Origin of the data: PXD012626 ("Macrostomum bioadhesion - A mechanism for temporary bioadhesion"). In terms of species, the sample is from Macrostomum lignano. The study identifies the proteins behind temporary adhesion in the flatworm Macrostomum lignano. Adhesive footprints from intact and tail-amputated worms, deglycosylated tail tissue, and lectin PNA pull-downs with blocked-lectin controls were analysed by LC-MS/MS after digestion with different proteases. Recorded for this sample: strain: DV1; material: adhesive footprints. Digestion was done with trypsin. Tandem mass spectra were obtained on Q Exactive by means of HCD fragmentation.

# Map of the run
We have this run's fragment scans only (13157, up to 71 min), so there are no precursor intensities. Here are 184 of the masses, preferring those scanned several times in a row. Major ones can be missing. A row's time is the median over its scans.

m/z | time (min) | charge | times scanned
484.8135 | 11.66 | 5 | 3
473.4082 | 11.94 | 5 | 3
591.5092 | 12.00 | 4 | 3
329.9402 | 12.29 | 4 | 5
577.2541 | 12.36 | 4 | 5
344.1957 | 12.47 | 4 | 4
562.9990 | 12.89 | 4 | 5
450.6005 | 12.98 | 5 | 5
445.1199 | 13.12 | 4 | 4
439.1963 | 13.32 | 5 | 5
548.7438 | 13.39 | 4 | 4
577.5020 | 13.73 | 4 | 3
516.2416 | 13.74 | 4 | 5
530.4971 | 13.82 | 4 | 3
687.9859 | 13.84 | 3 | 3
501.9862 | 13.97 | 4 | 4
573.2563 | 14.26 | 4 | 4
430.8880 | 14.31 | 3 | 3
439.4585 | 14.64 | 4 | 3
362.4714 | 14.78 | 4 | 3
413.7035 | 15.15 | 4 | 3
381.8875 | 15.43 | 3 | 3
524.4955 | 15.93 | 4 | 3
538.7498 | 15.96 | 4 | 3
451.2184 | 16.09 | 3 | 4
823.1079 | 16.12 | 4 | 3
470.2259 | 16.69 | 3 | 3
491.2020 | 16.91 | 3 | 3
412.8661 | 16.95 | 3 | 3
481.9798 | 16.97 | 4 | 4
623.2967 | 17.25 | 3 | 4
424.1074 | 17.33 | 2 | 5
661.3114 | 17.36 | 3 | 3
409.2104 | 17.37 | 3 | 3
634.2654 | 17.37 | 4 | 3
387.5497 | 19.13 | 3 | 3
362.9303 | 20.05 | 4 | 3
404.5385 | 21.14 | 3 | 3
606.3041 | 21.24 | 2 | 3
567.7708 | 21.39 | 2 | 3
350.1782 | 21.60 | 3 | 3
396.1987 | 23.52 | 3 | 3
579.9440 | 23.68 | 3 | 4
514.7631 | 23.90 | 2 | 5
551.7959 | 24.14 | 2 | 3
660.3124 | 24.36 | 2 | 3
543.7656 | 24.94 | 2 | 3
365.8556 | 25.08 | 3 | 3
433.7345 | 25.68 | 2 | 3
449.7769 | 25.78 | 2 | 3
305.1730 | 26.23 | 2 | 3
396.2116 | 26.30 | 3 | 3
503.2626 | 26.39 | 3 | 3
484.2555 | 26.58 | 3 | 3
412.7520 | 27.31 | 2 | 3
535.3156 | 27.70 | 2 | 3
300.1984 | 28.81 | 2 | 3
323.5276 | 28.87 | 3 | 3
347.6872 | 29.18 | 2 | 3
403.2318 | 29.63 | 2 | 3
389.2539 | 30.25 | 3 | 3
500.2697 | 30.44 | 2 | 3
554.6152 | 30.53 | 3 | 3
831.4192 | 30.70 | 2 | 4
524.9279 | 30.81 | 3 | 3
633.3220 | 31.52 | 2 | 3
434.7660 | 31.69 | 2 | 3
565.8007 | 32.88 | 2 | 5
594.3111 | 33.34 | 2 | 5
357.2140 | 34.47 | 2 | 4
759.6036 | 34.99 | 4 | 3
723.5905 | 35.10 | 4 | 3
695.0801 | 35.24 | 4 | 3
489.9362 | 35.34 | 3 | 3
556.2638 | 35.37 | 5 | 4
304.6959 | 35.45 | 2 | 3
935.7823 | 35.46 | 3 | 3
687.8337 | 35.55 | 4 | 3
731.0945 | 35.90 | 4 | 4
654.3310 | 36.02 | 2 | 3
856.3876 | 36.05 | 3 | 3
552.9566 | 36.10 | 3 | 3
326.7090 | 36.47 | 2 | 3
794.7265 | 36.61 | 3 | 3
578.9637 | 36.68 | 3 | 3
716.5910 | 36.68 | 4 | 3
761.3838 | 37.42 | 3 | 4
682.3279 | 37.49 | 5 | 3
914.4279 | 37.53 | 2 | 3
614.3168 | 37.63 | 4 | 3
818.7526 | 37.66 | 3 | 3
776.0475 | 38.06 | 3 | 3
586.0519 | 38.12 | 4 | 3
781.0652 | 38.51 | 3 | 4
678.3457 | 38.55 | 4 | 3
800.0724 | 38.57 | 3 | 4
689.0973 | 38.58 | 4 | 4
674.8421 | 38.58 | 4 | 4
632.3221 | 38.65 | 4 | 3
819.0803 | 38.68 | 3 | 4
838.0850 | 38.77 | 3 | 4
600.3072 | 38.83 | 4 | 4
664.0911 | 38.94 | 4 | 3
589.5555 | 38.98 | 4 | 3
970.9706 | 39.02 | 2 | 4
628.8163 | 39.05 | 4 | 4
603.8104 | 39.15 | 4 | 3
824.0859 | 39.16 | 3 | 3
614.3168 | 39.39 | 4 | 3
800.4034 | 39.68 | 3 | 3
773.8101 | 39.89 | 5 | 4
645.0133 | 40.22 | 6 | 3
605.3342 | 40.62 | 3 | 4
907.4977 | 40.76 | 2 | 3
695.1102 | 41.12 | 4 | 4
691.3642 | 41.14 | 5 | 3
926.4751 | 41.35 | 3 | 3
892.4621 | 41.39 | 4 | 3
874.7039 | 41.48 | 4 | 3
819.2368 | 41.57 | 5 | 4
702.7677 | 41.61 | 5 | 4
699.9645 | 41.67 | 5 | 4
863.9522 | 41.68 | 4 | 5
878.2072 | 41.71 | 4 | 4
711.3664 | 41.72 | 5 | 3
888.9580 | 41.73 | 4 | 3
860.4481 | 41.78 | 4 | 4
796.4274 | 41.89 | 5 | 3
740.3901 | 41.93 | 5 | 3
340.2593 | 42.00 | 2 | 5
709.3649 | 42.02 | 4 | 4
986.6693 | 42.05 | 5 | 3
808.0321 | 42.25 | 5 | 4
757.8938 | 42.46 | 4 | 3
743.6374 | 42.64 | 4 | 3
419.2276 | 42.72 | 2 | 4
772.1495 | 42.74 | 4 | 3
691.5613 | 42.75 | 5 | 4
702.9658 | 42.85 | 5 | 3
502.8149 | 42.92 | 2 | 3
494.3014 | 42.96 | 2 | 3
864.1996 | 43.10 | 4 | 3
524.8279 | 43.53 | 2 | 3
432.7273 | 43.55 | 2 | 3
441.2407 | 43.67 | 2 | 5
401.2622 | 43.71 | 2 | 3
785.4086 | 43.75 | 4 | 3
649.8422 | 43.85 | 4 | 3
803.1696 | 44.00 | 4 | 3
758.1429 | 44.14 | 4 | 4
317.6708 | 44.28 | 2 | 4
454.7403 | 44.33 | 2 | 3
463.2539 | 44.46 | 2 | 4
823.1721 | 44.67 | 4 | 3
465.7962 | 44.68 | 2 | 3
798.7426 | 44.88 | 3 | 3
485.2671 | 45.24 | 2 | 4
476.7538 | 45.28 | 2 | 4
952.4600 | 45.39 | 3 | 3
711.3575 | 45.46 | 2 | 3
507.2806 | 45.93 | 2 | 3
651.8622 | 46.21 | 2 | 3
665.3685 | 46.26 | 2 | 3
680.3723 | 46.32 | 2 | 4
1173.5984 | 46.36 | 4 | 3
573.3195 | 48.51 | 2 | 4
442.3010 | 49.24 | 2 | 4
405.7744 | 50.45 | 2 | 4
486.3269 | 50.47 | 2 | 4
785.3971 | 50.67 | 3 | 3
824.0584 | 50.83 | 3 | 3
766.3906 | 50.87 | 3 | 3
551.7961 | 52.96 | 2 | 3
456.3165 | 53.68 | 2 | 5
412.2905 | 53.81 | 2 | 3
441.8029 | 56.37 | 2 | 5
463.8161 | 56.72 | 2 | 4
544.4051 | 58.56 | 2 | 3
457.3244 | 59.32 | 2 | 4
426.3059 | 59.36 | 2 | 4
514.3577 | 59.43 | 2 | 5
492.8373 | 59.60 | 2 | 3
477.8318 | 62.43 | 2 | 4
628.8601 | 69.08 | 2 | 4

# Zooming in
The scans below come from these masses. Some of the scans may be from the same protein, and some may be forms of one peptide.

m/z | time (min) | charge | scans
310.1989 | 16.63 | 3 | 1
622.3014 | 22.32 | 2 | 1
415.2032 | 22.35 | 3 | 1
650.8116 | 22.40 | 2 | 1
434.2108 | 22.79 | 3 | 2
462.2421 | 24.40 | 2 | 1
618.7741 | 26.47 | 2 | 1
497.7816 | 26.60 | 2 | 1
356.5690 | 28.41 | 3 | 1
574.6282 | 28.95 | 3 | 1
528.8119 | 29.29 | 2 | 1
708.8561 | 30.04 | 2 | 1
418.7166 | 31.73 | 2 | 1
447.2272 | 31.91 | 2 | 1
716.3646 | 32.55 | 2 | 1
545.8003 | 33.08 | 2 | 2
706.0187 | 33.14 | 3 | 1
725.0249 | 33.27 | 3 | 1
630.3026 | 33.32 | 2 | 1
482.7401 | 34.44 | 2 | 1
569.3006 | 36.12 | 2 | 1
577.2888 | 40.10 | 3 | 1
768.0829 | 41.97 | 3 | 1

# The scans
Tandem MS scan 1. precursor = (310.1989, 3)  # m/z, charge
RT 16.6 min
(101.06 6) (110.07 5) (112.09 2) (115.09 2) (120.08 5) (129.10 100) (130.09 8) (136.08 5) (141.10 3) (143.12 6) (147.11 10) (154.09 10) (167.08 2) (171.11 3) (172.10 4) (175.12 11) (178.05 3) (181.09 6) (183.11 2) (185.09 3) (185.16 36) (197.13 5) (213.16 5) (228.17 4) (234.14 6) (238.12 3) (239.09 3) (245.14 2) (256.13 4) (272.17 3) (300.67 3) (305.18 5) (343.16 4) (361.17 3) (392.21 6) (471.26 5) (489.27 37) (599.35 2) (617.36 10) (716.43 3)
Shortlist: {"VLVKPSASK": 0.99}
Protein: SUEL-type lectin domain-containing protein (BOX15_Mlig000911g9, A0A267DD95)
Peaks accounted for: 147.11 = y1, 234.14 = y2, 305.18 = y3, 392.21 = y4, 489.27 = y5, 245.14 = y5++, 617.36 = y6, 716.43 = y7, 213.16 = b2, 129.10 = y1-H2O, 130.09 = y1-NH3, 471.26 = y5-H2O, 599.35 = y6-H2O, 300.67 = y6-NH3++, 185.16 = a2, 167.08 = internal PS-H2O, 185.09 = internal PS, 228.17 = internal VK, 238.12 = internal PSA-H2O, 256.13 = internal PSA, 343.16 = internal PSAS

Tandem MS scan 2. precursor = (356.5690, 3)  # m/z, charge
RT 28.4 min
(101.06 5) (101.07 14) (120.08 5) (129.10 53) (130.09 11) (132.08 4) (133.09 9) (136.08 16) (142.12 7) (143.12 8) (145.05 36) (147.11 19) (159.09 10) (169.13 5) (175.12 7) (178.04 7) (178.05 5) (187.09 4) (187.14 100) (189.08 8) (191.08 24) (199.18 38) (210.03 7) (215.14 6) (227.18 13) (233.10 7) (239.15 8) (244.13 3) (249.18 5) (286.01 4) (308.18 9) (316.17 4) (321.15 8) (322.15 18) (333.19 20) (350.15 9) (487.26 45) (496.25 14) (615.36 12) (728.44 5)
Shortlist: {"LLLIKPSGAR": 0.99}
Protein: SUEL-type lectin domain-containing protein (A0A1I8JL43)
Peaks accounted for: 175.12 = y1, 487.26 = y5, 244.13 = y5++, 615.36 = y6, 308.18 = y6++, 728.44 = y7, 227.18 = b2, 199.18 = a2

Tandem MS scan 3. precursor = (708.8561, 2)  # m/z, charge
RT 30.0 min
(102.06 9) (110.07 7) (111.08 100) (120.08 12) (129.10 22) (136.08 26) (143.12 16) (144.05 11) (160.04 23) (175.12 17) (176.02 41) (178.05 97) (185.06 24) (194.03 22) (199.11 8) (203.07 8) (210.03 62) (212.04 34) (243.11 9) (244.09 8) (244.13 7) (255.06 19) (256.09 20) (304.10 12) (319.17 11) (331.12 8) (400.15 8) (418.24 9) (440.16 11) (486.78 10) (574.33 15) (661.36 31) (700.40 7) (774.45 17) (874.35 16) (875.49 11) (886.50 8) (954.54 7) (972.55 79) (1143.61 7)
Shortlist: {"DSAGNPTLSGVVSGR": 0.99}
Protein: SUEL-type lectin domain-containing protein (A0A1I8JL43)
Peaks accounted for: 175.12 = y1, 319.17 = y3, 418.24 = y4, 574.33 = y6, 661.36 = y7, 774.45 = y8, 875.49 = y9, 972.55 = y10, 486.78 = y10++, 1143.61 = y12, 203.07 = b2, 331.12 = b4, 954.54 = y10-H2O, 185.06 = b2-H2O, 256.09 = b3-H2O, 243.11 = internal AGN, 244.13 = internal SGV

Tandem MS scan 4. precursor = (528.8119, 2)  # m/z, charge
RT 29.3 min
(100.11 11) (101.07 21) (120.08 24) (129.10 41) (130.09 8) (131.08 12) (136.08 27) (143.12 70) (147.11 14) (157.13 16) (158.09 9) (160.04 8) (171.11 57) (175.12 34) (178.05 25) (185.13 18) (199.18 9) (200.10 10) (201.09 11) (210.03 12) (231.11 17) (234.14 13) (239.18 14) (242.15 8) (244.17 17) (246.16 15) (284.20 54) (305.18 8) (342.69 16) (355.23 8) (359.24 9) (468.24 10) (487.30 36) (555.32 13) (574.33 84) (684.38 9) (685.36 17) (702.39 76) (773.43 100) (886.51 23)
Shortlist: {"GLLAQSGAIAR": 0.99}
Protein: Glutathione transferase (BOX15_Mlig021791g1, A0A267GZD7)
Peaks accounted for: 175.12 = y1, 246.16 = y2, 359.24 = y3, 487.30 = y5, 574.33 = y6, 702.39 = y7, 773.43 = y8, 886.51 = y9, 171.11 = b2, 284.20 = b3, 355.23 = b4, 158.09 = y1-NH3, 684.38 = y7-H2O, 685.36 = y7-NH3, 342.69 = y7-H2O++, 143.12 = a2, 157.13 = internal LA-CO, 185.13 = internal LA, 200.10 = internal AQ, 242.15 = internal GAI, 101.07 = imm Q

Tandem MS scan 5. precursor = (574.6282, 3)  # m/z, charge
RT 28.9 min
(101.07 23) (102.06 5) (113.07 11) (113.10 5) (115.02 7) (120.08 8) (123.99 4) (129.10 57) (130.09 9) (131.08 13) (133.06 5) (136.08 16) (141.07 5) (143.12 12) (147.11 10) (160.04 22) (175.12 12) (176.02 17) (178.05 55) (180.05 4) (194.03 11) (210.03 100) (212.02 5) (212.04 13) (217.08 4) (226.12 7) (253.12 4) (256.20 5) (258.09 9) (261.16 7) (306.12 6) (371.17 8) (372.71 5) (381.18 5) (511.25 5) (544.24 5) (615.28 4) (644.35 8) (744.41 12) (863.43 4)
Shortlist: no peptide assigned

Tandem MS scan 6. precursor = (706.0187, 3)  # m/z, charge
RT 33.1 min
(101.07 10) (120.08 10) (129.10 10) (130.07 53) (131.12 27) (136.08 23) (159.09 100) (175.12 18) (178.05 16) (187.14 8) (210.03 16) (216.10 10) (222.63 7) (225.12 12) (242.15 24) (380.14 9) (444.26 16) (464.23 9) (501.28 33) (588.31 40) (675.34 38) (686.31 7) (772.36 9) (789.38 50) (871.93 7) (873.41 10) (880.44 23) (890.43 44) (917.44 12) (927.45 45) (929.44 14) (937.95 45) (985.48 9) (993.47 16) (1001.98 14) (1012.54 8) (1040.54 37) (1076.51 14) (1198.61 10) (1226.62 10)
Shortlist: {"IQDGDRIEIWTNSSGPATR": 0.99}
Protein: ANK_REP_REGION domain-containing protein (A0A1I8IA76)
Peaks accounted for: 175.12 = y1, 444.26 = y4, 222.63 = y4++, 501.28 = y5, 588.31 = y6, 675.34 = y7, 789.38 = y8, 890.43 = y9, 1076.51 = y10, 880.44 = y16++, 937.95 = y17++, 1001.98 = y18++, 242.15 = b2, 927.45 = b8, 464.23 = b8++, 1040.54 = b9, 1226.62 = b10, 772.36 = y8-NH3, 873.41 = y9-NH3, 871.93 = y16-NH3++, 929.44 = y17-NH3++, 993.47 = y18-NH3++, 225.12 = b2-NH3, 1012.54 = a9, 1198.61 = a10, 216.10 = internal TN, 101.07 = imm Q, 159.09 = imm W

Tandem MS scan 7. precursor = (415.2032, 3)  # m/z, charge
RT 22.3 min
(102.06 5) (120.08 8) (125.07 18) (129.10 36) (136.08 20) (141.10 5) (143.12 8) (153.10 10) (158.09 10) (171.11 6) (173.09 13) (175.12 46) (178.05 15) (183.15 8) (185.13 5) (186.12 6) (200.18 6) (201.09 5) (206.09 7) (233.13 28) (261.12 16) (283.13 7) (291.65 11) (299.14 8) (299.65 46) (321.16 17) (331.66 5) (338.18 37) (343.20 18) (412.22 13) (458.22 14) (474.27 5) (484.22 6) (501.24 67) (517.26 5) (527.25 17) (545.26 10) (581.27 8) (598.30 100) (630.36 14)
Shortlist: {"KVDDSTPYYR": 0.99}
Protein: ANK_REP_REGION domain-containing protein (A0A1I8IA76)
Peaks accounted for: 175.12 = y1, 338.18 = y2, 501.24 = y3, 598.30 = y4, 299.65 = y4++, 343.20 = b3, 458.22 = b4, 545.26 = b5, 158.09 = y1-NH3, 321.16 = y2-NH3, 484.22 = y3-NH3, 581.27 = y4-NH3, 527.25 = b5-H2O, 200.18 = a2, 517.26 = a5, 233.13 = internal PY-CO, 261.12 = internal PY, 136.08 = imm Y

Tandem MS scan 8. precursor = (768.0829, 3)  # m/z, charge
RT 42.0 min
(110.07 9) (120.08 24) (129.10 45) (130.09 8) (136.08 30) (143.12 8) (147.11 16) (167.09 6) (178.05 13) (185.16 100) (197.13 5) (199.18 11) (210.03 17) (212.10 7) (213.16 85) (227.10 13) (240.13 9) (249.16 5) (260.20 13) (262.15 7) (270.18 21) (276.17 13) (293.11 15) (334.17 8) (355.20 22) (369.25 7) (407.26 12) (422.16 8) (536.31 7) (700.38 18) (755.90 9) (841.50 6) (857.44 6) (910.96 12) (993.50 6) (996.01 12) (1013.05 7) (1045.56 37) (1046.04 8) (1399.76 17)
Shortlist: {"VLVGLYEEPEKPNNALEFLK": 0.99}
Protein: c-Myc-binding protein (BOX15_Mlig003992g1, A0A267DXN0)
Peaks accounted for: 147.11 = y1, 260.20 = y2, 407.26 = y3, 536.31 = y4, 1045.56 = y9, 1399.76 = y12, 700.38 = y12++, 910.96 = y15++, 996.01 = y17++, 213.16 = b2, 369.25 = b4, 129.10 = y1-H2O, 130.09 = y1-NH3, 755.90 = y13-H2O++, 185.16 = a2, 212.10 = internal PN, 227.10 = internal EP, 270.18 = internal LVG, 293.11 = internal YE, 334.17 = internal GLY, 355.20 = internal PEK, 422.16 = internal YEE, 120.08 = imm F, 136.08 = imm Y

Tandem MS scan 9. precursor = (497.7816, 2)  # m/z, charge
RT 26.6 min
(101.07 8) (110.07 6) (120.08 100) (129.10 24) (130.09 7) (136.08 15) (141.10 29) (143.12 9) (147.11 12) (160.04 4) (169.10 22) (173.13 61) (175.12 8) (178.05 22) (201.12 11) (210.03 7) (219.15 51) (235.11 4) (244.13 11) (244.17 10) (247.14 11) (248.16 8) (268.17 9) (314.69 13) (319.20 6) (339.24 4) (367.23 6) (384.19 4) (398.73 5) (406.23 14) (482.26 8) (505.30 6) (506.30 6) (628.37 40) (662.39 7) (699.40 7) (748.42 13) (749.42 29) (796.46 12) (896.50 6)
Shortlist: {"VFSGVVSATK": 0.99}
Protein: Tr-type G domain-containing protein (A0A1I8GCB3)
Peaks accounted for: 147.11 = y1, 248.16 = y2, 319.20 = y3, 406.23 = y4, 505.30 = y5, 748.42 = y8, 247.14 = b2, 129.10 = y1-H2O, 130.09 = y1-NH3, 219.15 = a2, 244.13 = internal SGV, 120.08 = imm F

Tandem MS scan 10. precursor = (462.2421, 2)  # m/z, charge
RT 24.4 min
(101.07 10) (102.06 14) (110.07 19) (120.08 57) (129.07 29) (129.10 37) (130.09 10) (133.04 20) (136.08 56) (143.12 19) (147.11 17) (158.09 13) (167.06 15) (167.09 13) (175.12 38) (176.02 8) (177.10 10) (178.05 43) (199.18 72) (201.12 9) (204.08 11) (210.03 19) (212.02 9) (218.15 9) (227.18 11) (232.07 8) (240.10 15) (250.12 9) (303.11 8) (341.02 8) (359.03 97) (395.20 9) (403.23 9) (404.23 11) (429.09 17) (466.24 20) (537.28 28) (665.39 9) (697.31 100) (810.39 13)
Shortlist: {"IIC(+57.02)AAGYR": 0.99}
Protein: SUEL-type lectin domain-containing protein (BOX15_Mlig000911g9, A0A267DD95)
Peaks accounted for: 175.12 = y1, 395.20 = y3, 466.24 = y4, 537.28 = y5, 697.31 = y6, 810.39 = y7, 227.18 = b2, 158.09 = y1-NH3, 199.18 = a2, 303.11 = internal C(+57.02)AA, 133.04 = imm C(cam), 136.08 = imm Y

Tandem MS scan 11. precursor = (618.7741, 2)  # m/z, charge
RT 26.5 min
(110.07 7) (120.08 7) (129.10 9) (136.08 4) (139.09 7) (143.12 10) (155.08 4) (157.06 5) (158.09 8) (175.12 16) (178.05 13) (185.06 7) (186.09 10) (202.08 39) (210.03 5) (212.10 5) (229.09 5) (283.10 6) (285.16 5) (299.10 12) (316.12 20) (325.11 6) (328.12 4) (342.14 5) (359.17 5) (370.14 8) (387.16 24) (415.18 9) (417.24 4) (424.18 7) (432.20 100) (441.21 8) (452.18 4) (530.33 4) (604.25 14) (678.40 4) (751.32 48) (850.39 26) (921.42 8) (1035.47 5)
Shortlist: {"SNNAVFGDPC(+57.02)R": 0.99}
Protein: SUEL-type lectin domain-containing protein (A0A1I8JL43)
Peaks accounted for: 175.12 = y1, 432.20 = y3, 604.25 = y5, 751.32 = y6, 850.39 = y7, 921.42 = y8, 1035.47 = y9, 202.08 = b2, 316.12 = b3, 387.16 = b4, 158.09 = y1-NH3, 415.18 = y3-NH3, 185.06 = b2-NH3, 299.10 = b3-NH3, 370.14 = b4-NH3, 359.17 = a4, 186.09 = internal NA, 229.09 = internal NN, 285.16 = internal NAV, 120.08 = imm F

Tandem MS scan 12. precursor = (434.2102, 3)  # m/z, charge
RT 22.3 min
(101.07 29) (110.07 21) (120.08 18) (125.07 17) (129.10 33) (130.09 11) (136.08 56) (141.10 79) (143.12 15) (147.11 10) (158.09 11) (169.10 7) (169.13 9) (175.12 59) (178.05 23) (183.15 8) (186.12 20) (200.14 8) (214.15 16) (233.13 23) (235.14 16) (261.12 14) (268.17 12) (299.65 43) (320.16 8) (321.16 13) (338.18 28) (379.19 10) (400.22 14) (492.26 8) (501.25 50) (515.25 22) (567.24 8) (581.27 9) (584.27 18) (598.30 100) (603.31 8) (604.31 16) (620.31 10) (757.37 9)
Relative to scan 7, this peptide measures about 57.02 Da heavier. Shared peaks include scan 7's y1, y2, y3, y4 and y4++. Shifted by that mass: that scan's b3 to 400.22, b4 to 515.25.
Shortlist: {"(+57.02)-KVDDSTPYYR": 0.85}
Protein: ANK_REP_REGION domain-containing protein (A0A1I8IA76)
Peaks accounted for: 175.12 = y1, 338.18 = y2, 501.25 = y3, 598.30 = y4, 299.65 = y4++, 186.12 = b1, 400.22 = b3, 515.25 = b4, 158.09 = y1-NH3, 321.16 = y2-NH3, 581.27 = y4-NH3, 268.17 = b2-NH3, 584.27 = b5-H2O, 233.13 = internal PY-CO, 261.12 = internal PY, 136.08 = imm Y

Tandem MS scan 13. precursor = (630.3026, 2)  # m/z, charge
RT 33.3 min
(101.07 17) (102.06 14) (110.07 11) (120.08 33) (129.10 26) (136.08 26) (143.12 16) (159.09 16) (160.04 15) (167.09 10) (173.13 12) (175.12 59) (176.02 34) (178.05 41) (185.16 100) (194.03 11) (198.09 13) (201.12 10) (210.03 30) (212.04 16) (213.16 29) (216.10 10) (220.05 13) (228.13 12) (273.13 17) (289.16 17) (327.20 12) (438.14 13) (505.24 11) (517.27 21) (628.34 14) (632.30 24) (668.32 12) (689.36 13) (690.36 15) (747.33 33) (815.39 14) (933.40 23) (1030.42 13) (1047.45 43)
Shortlist: {"VINWDDVENR": 0.99}
Protein: Uncharacterized protein (BOX15_Mlig028734g1, A0A267ERT7)
Peaks accounted for: 175.12 = y1, 289.16 = y2, 517.27 = y4, 632.30 = y5, 747.33 = y6, 933.40 = y7, 1047.45 = y8, 213.16 = b2, 327.20 = b3, 1030.42 = y8-NH3, 185.16 = a2, 228.13 = internal IN, 102.06 = imm E, 159.09 = imm W

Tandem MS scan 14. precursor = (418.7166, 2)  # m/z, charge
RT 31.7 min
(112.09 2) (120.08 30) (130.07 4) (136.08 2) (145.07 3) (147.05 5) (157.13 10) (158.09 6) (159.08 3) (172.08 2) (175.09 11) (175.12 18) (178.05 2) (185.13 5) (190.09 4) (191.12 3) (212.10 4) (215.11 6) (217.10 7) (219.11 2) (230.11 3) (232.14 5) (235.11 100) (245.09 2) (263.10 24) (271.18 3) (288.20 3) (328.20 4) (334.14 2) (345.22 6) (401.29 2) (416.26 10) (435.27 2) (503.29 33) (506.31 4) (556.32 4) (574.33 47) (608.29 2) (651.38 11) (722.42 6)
Shortlist: {"DFASALGR": 0.99}
Protein: ANK_REP_REGION domain-containing protein (A0A1I8IA76)
Peaks accounted for: 175.12 = y1, 232.14 = y2, 345.22 = y3, 416.26 = y4, 503.29 = y5, 574.33 = y6, 263.10 = b2, 334.14 = b3, 158.09 = y1-NH3, 215.11 = y2-NH3, 328.20 = y3-NH3, 556.32 = y6-H2O, 245.09 = b2-H2O, 235.11 = a2, 157.13 = internal AL-CO, 159.08 = internal AS, 185.13 = internal AL, 191.12 = internal FA-CO, 212.10 = internal ASA-H2O, 219.11 = internal FA, 230.11 = internal ASA, 112.09 = imm R-NH3, 120.08 = imm F

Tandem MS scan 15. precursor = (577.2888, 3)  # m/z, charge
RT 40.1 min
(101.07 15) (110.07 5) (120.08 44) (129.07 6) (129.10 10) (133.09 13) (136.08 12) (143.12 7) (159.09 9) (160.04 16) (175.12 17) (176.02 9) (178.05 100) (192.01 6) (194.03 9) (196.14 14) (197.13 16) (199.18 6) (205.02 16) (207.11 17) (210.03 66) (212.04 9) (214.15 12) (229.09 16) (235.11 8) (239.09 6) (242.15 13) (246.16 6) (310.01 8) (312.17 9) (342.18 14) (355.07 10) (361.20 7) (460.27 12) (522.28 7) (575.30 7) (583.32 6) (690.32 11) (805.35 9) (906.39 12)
Shortlist: {"NNLQLLQTDDDVWR": 0.99}
Protein: ANK_REP_REGION domain-containing protein (A0A1I8IA76)
Peaks accounted for: 175.12 = y1, 361.20 = y2, 460.27 = y3, 575.30 = y4, 690.32 = y5, 805.35 = y6, 906.39 = y7, 229.09 = b2, 342.18 = b3, 583.32 = b5, 101.07 = imm Q, 159.09 = imm W

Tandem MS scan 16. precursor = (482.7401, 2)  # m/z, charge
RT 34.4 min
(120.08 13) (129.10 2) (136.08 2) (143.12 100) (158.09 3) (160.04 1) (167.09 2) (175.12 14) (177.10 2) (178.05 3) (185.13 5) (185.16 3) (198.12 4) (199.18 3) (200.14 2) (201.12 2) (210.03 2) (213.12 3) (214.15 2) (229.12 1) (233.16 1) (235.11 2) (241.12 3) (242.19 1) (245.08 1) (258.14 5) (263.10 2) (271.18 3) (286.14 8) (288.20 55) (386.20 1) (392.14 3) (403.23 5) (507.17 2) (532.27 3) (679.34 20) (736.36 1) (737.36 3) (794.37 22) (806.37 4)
Shortlist: {"(+57.02)-IDFEDIR": 0.90}
Protein: Glutathione transferase (BOX15_Mlig021791g1, A0A267GZD7)
Peaks accounted for: 175.12 = y1, 288.20 = y2, 403.23 = y3, 532.27 = y4, 679.34 = y5, 794.37 = y6, 286.14 = b2, 158.09 = y1-NH3, 271.18 = y2-NH3, 386.20 = y3-NH3, 143.12 = a1, 258.14 = a2, 201.12 = internal DI-CO, 229.12 = internal DI, 235.11 = internal DF-CO, 245.08 = internal ED, 263.10 = internal DF, 392.14 = internal DFE, 507.17 = internal DFED, 120.08 = imm F

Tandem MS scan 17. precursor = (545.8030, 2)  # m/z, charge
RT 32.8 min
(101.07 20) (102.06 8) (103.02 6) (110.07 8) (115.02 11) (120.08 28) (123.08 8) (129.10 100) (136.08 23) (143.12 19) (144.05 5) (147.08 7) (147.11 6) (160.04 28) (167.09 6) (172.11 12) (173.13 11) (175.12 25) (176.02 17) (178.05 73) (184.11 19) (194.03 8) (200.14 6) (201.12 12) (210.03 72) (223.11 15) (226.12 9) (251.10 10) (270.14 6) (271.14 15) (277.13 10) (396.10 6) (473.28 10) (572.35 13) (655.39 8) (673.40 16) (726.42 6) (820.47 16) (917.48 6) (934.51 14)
Shortlist: {"(+57.02)-VNFTVGQIR": 0.85}
Protein: a variant or close relative of Tr-type G domain-containing protein (A0A1I8GCB3)
Peaks accounted for: 175.12 = y1, 473.28 = y4, 572.35 = y5, 673.40 = y6, 820.47 = y7, 934.51 = y8, 271.14 = b2, 655.39 = y6-H2O, 917.48 = y8-NH3, 129.10 = a1, 101.07 = imm Q, 120.08 = imm F

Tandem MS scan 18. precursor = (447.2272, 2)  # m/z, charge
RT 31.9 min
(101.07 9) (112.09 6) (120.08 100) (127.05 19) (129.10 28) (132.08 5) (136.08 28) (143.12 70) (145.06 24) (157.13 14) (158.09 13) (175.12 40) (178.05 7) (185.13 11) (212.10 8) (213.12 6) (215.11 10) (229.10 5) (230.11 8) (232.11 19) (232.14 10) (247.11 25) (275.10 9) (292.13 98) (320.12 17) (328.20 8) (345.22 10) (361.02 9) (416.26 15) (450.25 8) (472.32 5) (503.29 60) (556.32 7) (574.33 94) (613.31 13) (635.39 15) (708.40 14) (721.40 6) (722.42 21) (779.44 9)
Compared with scan 14, this peptide measures about 57.02 Da heavier. Shared peaks include that scan's y1, y2, y3, y4, y5 and y6. Moved by the same mass: that scan's b2 to 320.12.
Shortlist: {"(+57.02)-DFASALGR": 0.80, "D(+57.02)FASALGR": 0.10}
Protein: ANK_REP_REGION domain-containing protein (A0A1I8IA76)
Peaks accounted for, taking the likeliest candidate: 175.12 = y1, 232.14 = y2, 345.22 = y3, 416.26 = y4, 503.29 = y5, 574.33 = y6, 721.40 = y7, 320.12 = b2, 158.09 = y1-NH3, 215.11 = y2-NH3, 328.20 = y3-NH3, 556.32 = y6-H2O, 145.06 = a1, 292.13 = a2, 157.13 = internal AL-CO, 185.13 = internal AL, 212.10 = internal ASA-H2O, 230.11 = internal ASA, 112.09 = imm R-NH3, 120.08 = imm F

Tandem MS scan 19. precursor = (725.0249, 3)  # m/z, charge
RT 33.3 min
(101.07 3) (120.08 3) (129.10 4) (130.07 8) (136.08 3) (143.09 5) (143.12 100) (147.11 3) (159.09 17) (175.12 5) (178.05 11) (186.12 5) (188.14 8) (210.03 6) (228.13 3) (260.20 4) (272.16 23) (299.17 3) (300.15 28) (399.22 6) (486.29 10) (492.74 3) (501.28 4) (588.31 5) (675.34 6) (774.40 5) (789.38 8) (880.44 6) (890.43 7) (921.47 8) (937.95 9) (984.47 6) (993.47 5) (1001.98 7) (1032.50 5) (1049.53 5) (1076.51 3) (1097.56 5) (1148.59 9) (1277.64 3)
Compared with scan 6, this peptide measures about 57.02 Da heavier. Shared peaks include scan 6's y6, y7, y8, y9, y10, y16++, y17++ and y18++. Shifted by that mass, divided by the ion's charge: scan 6's b2 to 299.17, b8 to 984.47, b8++ to 492.74, b9 to 1097.56.
Shortlist: {"(+57.02)-IQDGDRIEIWTNSSGPATR": 0.85}
Protein: ANK_REP_REGION domain-containing protein (A0A1I8IA76)
Peaks accounted for: 175.12 = y1, 501.28 = y5, 588.31 = y6, 675.34 = y7, 789.38 = y8, 890.43 = y9, 1076.51 = y10, 880.44 = y16++, 937.95 = y17++, 1001.98 = y18++, 299.17 = b2, 984.47 = b8, 492.74 = b8++, 1097.56 = b9, 993.47 = y18-NH3++, 143.12 = a1, 101.07 = imm Q, 159.09 = imm W

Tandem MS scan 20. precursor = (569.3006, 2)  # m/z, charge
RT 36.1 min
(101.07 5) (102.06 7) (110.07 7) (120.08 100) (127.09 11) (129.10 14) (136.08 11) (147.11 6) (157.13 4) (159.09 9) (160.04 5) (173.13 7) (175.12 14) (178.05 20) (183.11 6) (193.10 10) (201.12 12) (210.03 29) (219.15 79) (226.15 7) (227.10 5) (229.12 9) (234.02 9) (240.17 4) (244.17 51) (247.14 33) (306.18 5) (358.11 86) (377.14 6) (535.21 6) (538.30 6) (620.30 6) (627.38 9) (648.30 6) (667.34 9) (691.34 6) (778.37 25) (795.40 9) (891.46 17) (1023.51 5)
Shortlist: {"FVISAFNDPK": 0.99}
Protein: SUEL-type lectin domain-containing protein (BOX15_Mlig000911g9, A0A267DD95)
Peaks accounted for: 147.11 = y1, 244.17 = y2, 620.30 = y5, 691.34 = y6, 778.37 = y7, 891.46 = y8, 247.14 = b2, 129.10 = y1-H2O, 226.15 = y2-H2O, 219.15 = a2, 173.13 = internal IS-CO, 183.11 = internal IS-H2O, 201.12 = internal IS, 377.14 = internal FND, 120.08 = imm F

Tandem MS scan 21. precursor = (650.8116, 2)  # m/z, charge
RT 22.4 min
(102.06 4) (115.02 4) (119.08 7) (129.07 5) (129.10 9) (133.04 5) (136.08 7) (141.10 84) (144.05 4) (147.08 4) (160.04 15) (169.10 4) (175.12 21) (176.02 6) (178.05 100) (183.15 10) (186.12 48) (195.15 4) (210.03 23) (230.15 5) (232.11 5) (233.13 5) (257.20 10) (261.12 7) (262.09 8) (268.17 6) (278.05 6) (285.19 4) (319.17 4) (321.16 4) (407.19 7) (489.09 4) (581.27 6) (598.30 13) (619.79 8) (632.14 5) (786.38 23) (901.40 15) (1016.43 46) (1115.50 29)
Same neutral mass as scan 12, at another charge and at about the same time. Recurring here: scan 12's b1, y1 and y4.
Shortlist: {"(+57.02)-KVDDSTPYYR": 0.55, "K(+57.02)VDDSTPYYR": 0.35}
Protein: ANK_REP_REGION domain-containing protein (A0A1I8IA76)
Peaks accounted for, taking the likeliest candidate: 175.12 = y1, 598.30 = y4, 786.38 = y6, 901.40 = y7, 1016.43 = y8, 1115.50 = y9, 186.12 = b1, 285.19 = b2, 321.16 = y2-NH3, 581.27 = y4-NH3, 268.17 = b2-NH3, 257.20 = a2, 136.08 = imm Y

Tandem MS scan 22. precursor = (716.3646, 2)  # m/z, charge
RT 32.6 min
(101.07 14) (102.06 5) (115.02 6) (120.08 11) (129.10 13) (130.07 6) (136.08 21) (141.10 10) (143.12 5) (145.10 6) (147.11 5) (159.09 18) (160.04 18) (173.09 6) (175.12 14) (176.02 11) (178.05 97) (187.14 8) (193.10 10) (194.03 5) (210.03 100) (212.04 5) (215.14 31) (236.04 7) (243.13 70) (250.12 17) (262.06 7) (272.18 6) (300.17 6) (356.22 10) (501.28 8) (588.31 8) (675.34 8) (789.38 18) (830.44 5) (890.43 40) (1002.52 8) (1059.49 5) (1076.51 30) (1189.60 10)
Compared with scan 6, this peptide measures about 684.32 Da lighter. The peaks in common include scan 6's y1, y5, y6, y7, y8, y9 and y10. Moved by the same mass: scan 6's b8 to 243.13 (b2 here), b9 to 356.22 (b3 here).
Shortlist: {"IEIWTNSSGPATR": 0.99}
Protein: ANK_REP_REGION domain-containing protein (A0A1I8IA76)
Peaks accounted for: 175.12 = y1, 501.28 = y5, 588.31 = y6, 675.34 = y7, 789.38 = y8, 890.43 = y9, 1076.51 = y10, 1189.60 = y11, 243.13 = b2, 356.22 = b3, 1059.49 = y10-NH3, 215.14 = a2, 102.06 = imm E, 159.09 = imm W

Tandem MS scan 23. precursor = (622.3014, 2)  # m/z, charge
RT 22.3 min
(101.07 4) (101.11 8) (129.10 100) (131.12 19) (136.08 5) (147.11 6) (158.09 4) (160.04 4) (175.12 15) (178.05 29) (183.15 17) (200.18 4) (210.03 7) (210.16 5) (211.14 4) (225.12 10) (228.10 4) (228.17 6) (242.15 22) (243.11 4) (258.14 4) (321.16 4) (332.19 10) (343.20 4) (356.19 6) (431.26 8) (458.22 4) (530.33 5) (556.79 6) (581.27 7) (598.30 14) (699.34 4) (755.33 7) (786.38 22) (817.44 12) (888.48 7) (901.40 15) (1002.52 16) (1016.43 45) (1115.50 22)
Same neutral mass as scan 7, in a different charge state and at about the same time. The peaks in common include scan 7's b3, b4, y1 and y4.
Shortlist: {"KVDDSTPYYR": 0.99}
Protein: ANK_REP_REGION domain-containing protein (A0A1I8IA76)
Peaks accounted for: 175.12 = y1, 598.30 = y4, 699.34 = y5, 786.38 = y6, 901.40 = y7, 1016.43 = y8, 1115.50 = y9, 228.17 = b2, 343.20 = b3, 458.22 = b4, 158.09 = y1-NH3, 321.16 = y2-NH3, 581.27 = y4-NH3, 210.16 = b2-H2O, 211.14 = b2-NH3, 101.11 = a1, 200.18 = a2, 136.08 = imm Y
Likely co-fragmented peptide: IQNAGTEVVNAK, charge 2, m/z 622.33; its peaks: 147.11 = y1, 242.15 = b2, 332.19 = y3, 356.19 = b3, 431.26 = y4, 530.33 = y5, 817.44 = y8, 888.48 = y9, 1002.52 = y10

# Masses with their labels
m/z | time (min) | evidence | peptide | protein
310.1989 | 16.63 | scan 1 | VLVKPSASK | SUEL-type lectin domain-containing protein (A0A267DD95)
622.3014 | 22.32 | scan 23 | KVDDSTPYYR | ANK_REP_REGION domain-containing protein (A0A1I8IA76)
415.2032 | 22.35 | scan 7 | KVDDSTPYYR | ANK_REP_REGION domain-containing protein (A0A1I8IA76)
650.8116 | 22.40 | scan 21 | (+57.02)-KVDDSTPYYR (site uncertain) | ANK_REP_REGION domain-containing protein (A0A1I8IA76)
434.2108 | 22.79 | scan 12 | (+57.02)-KVDDSTPYYR | ANK_REP_REGION domain-containing protein (A0A1I8IA76)
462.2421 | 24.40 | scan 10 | IIC(+57.02)AAGYR | SUEL-type lectin domain-containing protein (A0A267DD95)
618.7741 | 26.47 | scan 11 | SNNAVFGDPC(+57.02)R | SUEL-type lectin domain-containing protein (A0A1I8JL43)
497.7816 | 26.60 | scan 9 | VFSGVVSATK | Tr-type G domain-containing protein (A0A1I8GCB3)
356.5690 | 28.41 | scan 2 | LLLIKPSGAR | SUEL-type lectin domain-containing protein (A0A1I8JL43)
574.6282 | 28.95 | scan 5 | no label | -
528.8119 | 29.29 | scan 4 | GLLAQSGAIAR | Glutathione transferase (A0A267GZD7)
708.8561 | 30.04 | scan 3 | DSAGNPTLSGVVSGR | SUEL-type lectin domain-containing protein (A0A1I8JL43)
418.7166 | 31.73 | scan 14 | DFASALGR | ANK_REP_REGION domain-containing protein (A0A1I8IA76)
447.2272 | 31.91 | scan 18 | (+57.02)-DFASALGR (site uncertain) | ANK_REP_REGION domain-containing protein (A0A1I8IA76)
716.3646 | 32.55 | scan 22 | IEIWTNSSGPATR | ANK_REP_REGION domain-containing protein (A0A1I8IA76)
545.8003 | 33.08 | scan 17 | (+57.02)-VNFTVGQIR | a variant or close relative of Tr-type G domain-containing protein (A0A1I8GCB3)
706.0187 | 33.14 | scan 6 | IQDGDRIEIWTNSSGPATR | ANK_REP_REGION domain-containing protein (A0A1I8IA76)
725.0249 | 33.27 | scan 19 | (+57.02)-IQDGDRIEIWTNSSGPATR | ANK_REP_REGION domain-containing protein (A0A1I8IA76)
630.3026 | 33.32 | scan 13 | VINWDDVENR | Uncharacterized protein (A0A267ERT7)
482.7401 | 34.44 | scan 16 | (+57.02)-IDFEDIR | Glutathione transferase (A0A267GZD7)
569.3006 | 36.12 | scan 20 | FVISAFNDPK | SUEL-type lectin domain-containing protein (A0A267DD95)
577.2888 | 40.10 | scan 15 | NNLQLLQTDDDVWR | ANK_REP_REGION domain-containing protein (A0A1I8IA76)
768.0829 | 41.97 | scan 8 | VLVGLYEEPEKPNNALEFLK | c-Myc-binding protein (A0A267DXN0)

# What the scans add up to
- Scans 1, 10 and 20: 3 peptides of SUEL-type lectin domain-containing protein (BOX15_Mlig000911g9, A0A267DD95). These scans cover residues 494-501, 1251-1259 and 1302-1311 of its 3501 residues.
- Scans 2, 3 and 11: 3 peptides of SUEL-type lectin domain-containing protein (A0A1I8JL43). These scans cover residues 139-149, 1701-1710 and 3652-3666 of its 4266 residues.
- Scans 4 and 16: 2 peptides of Glutathione transferase (BOX15_Mlig021791g1, A0A267GZD7). These scans cover residues 29-35 and 64-74 of its 207 residues.
- Scans 6, 7, 12, 14, 15, 18, 19, 21, 22 and 23: 5 peptides of ANK_REP_REGION domain-containing protein (A0A1I8IA76). These scans cover residues 70-79, 100-107 and 120-152 of its 2489 residues.
- Scans 9 and 17: 2 peptides of Tr-type G domain-containing protein (A0A1I8GCB3) or of its close relatives.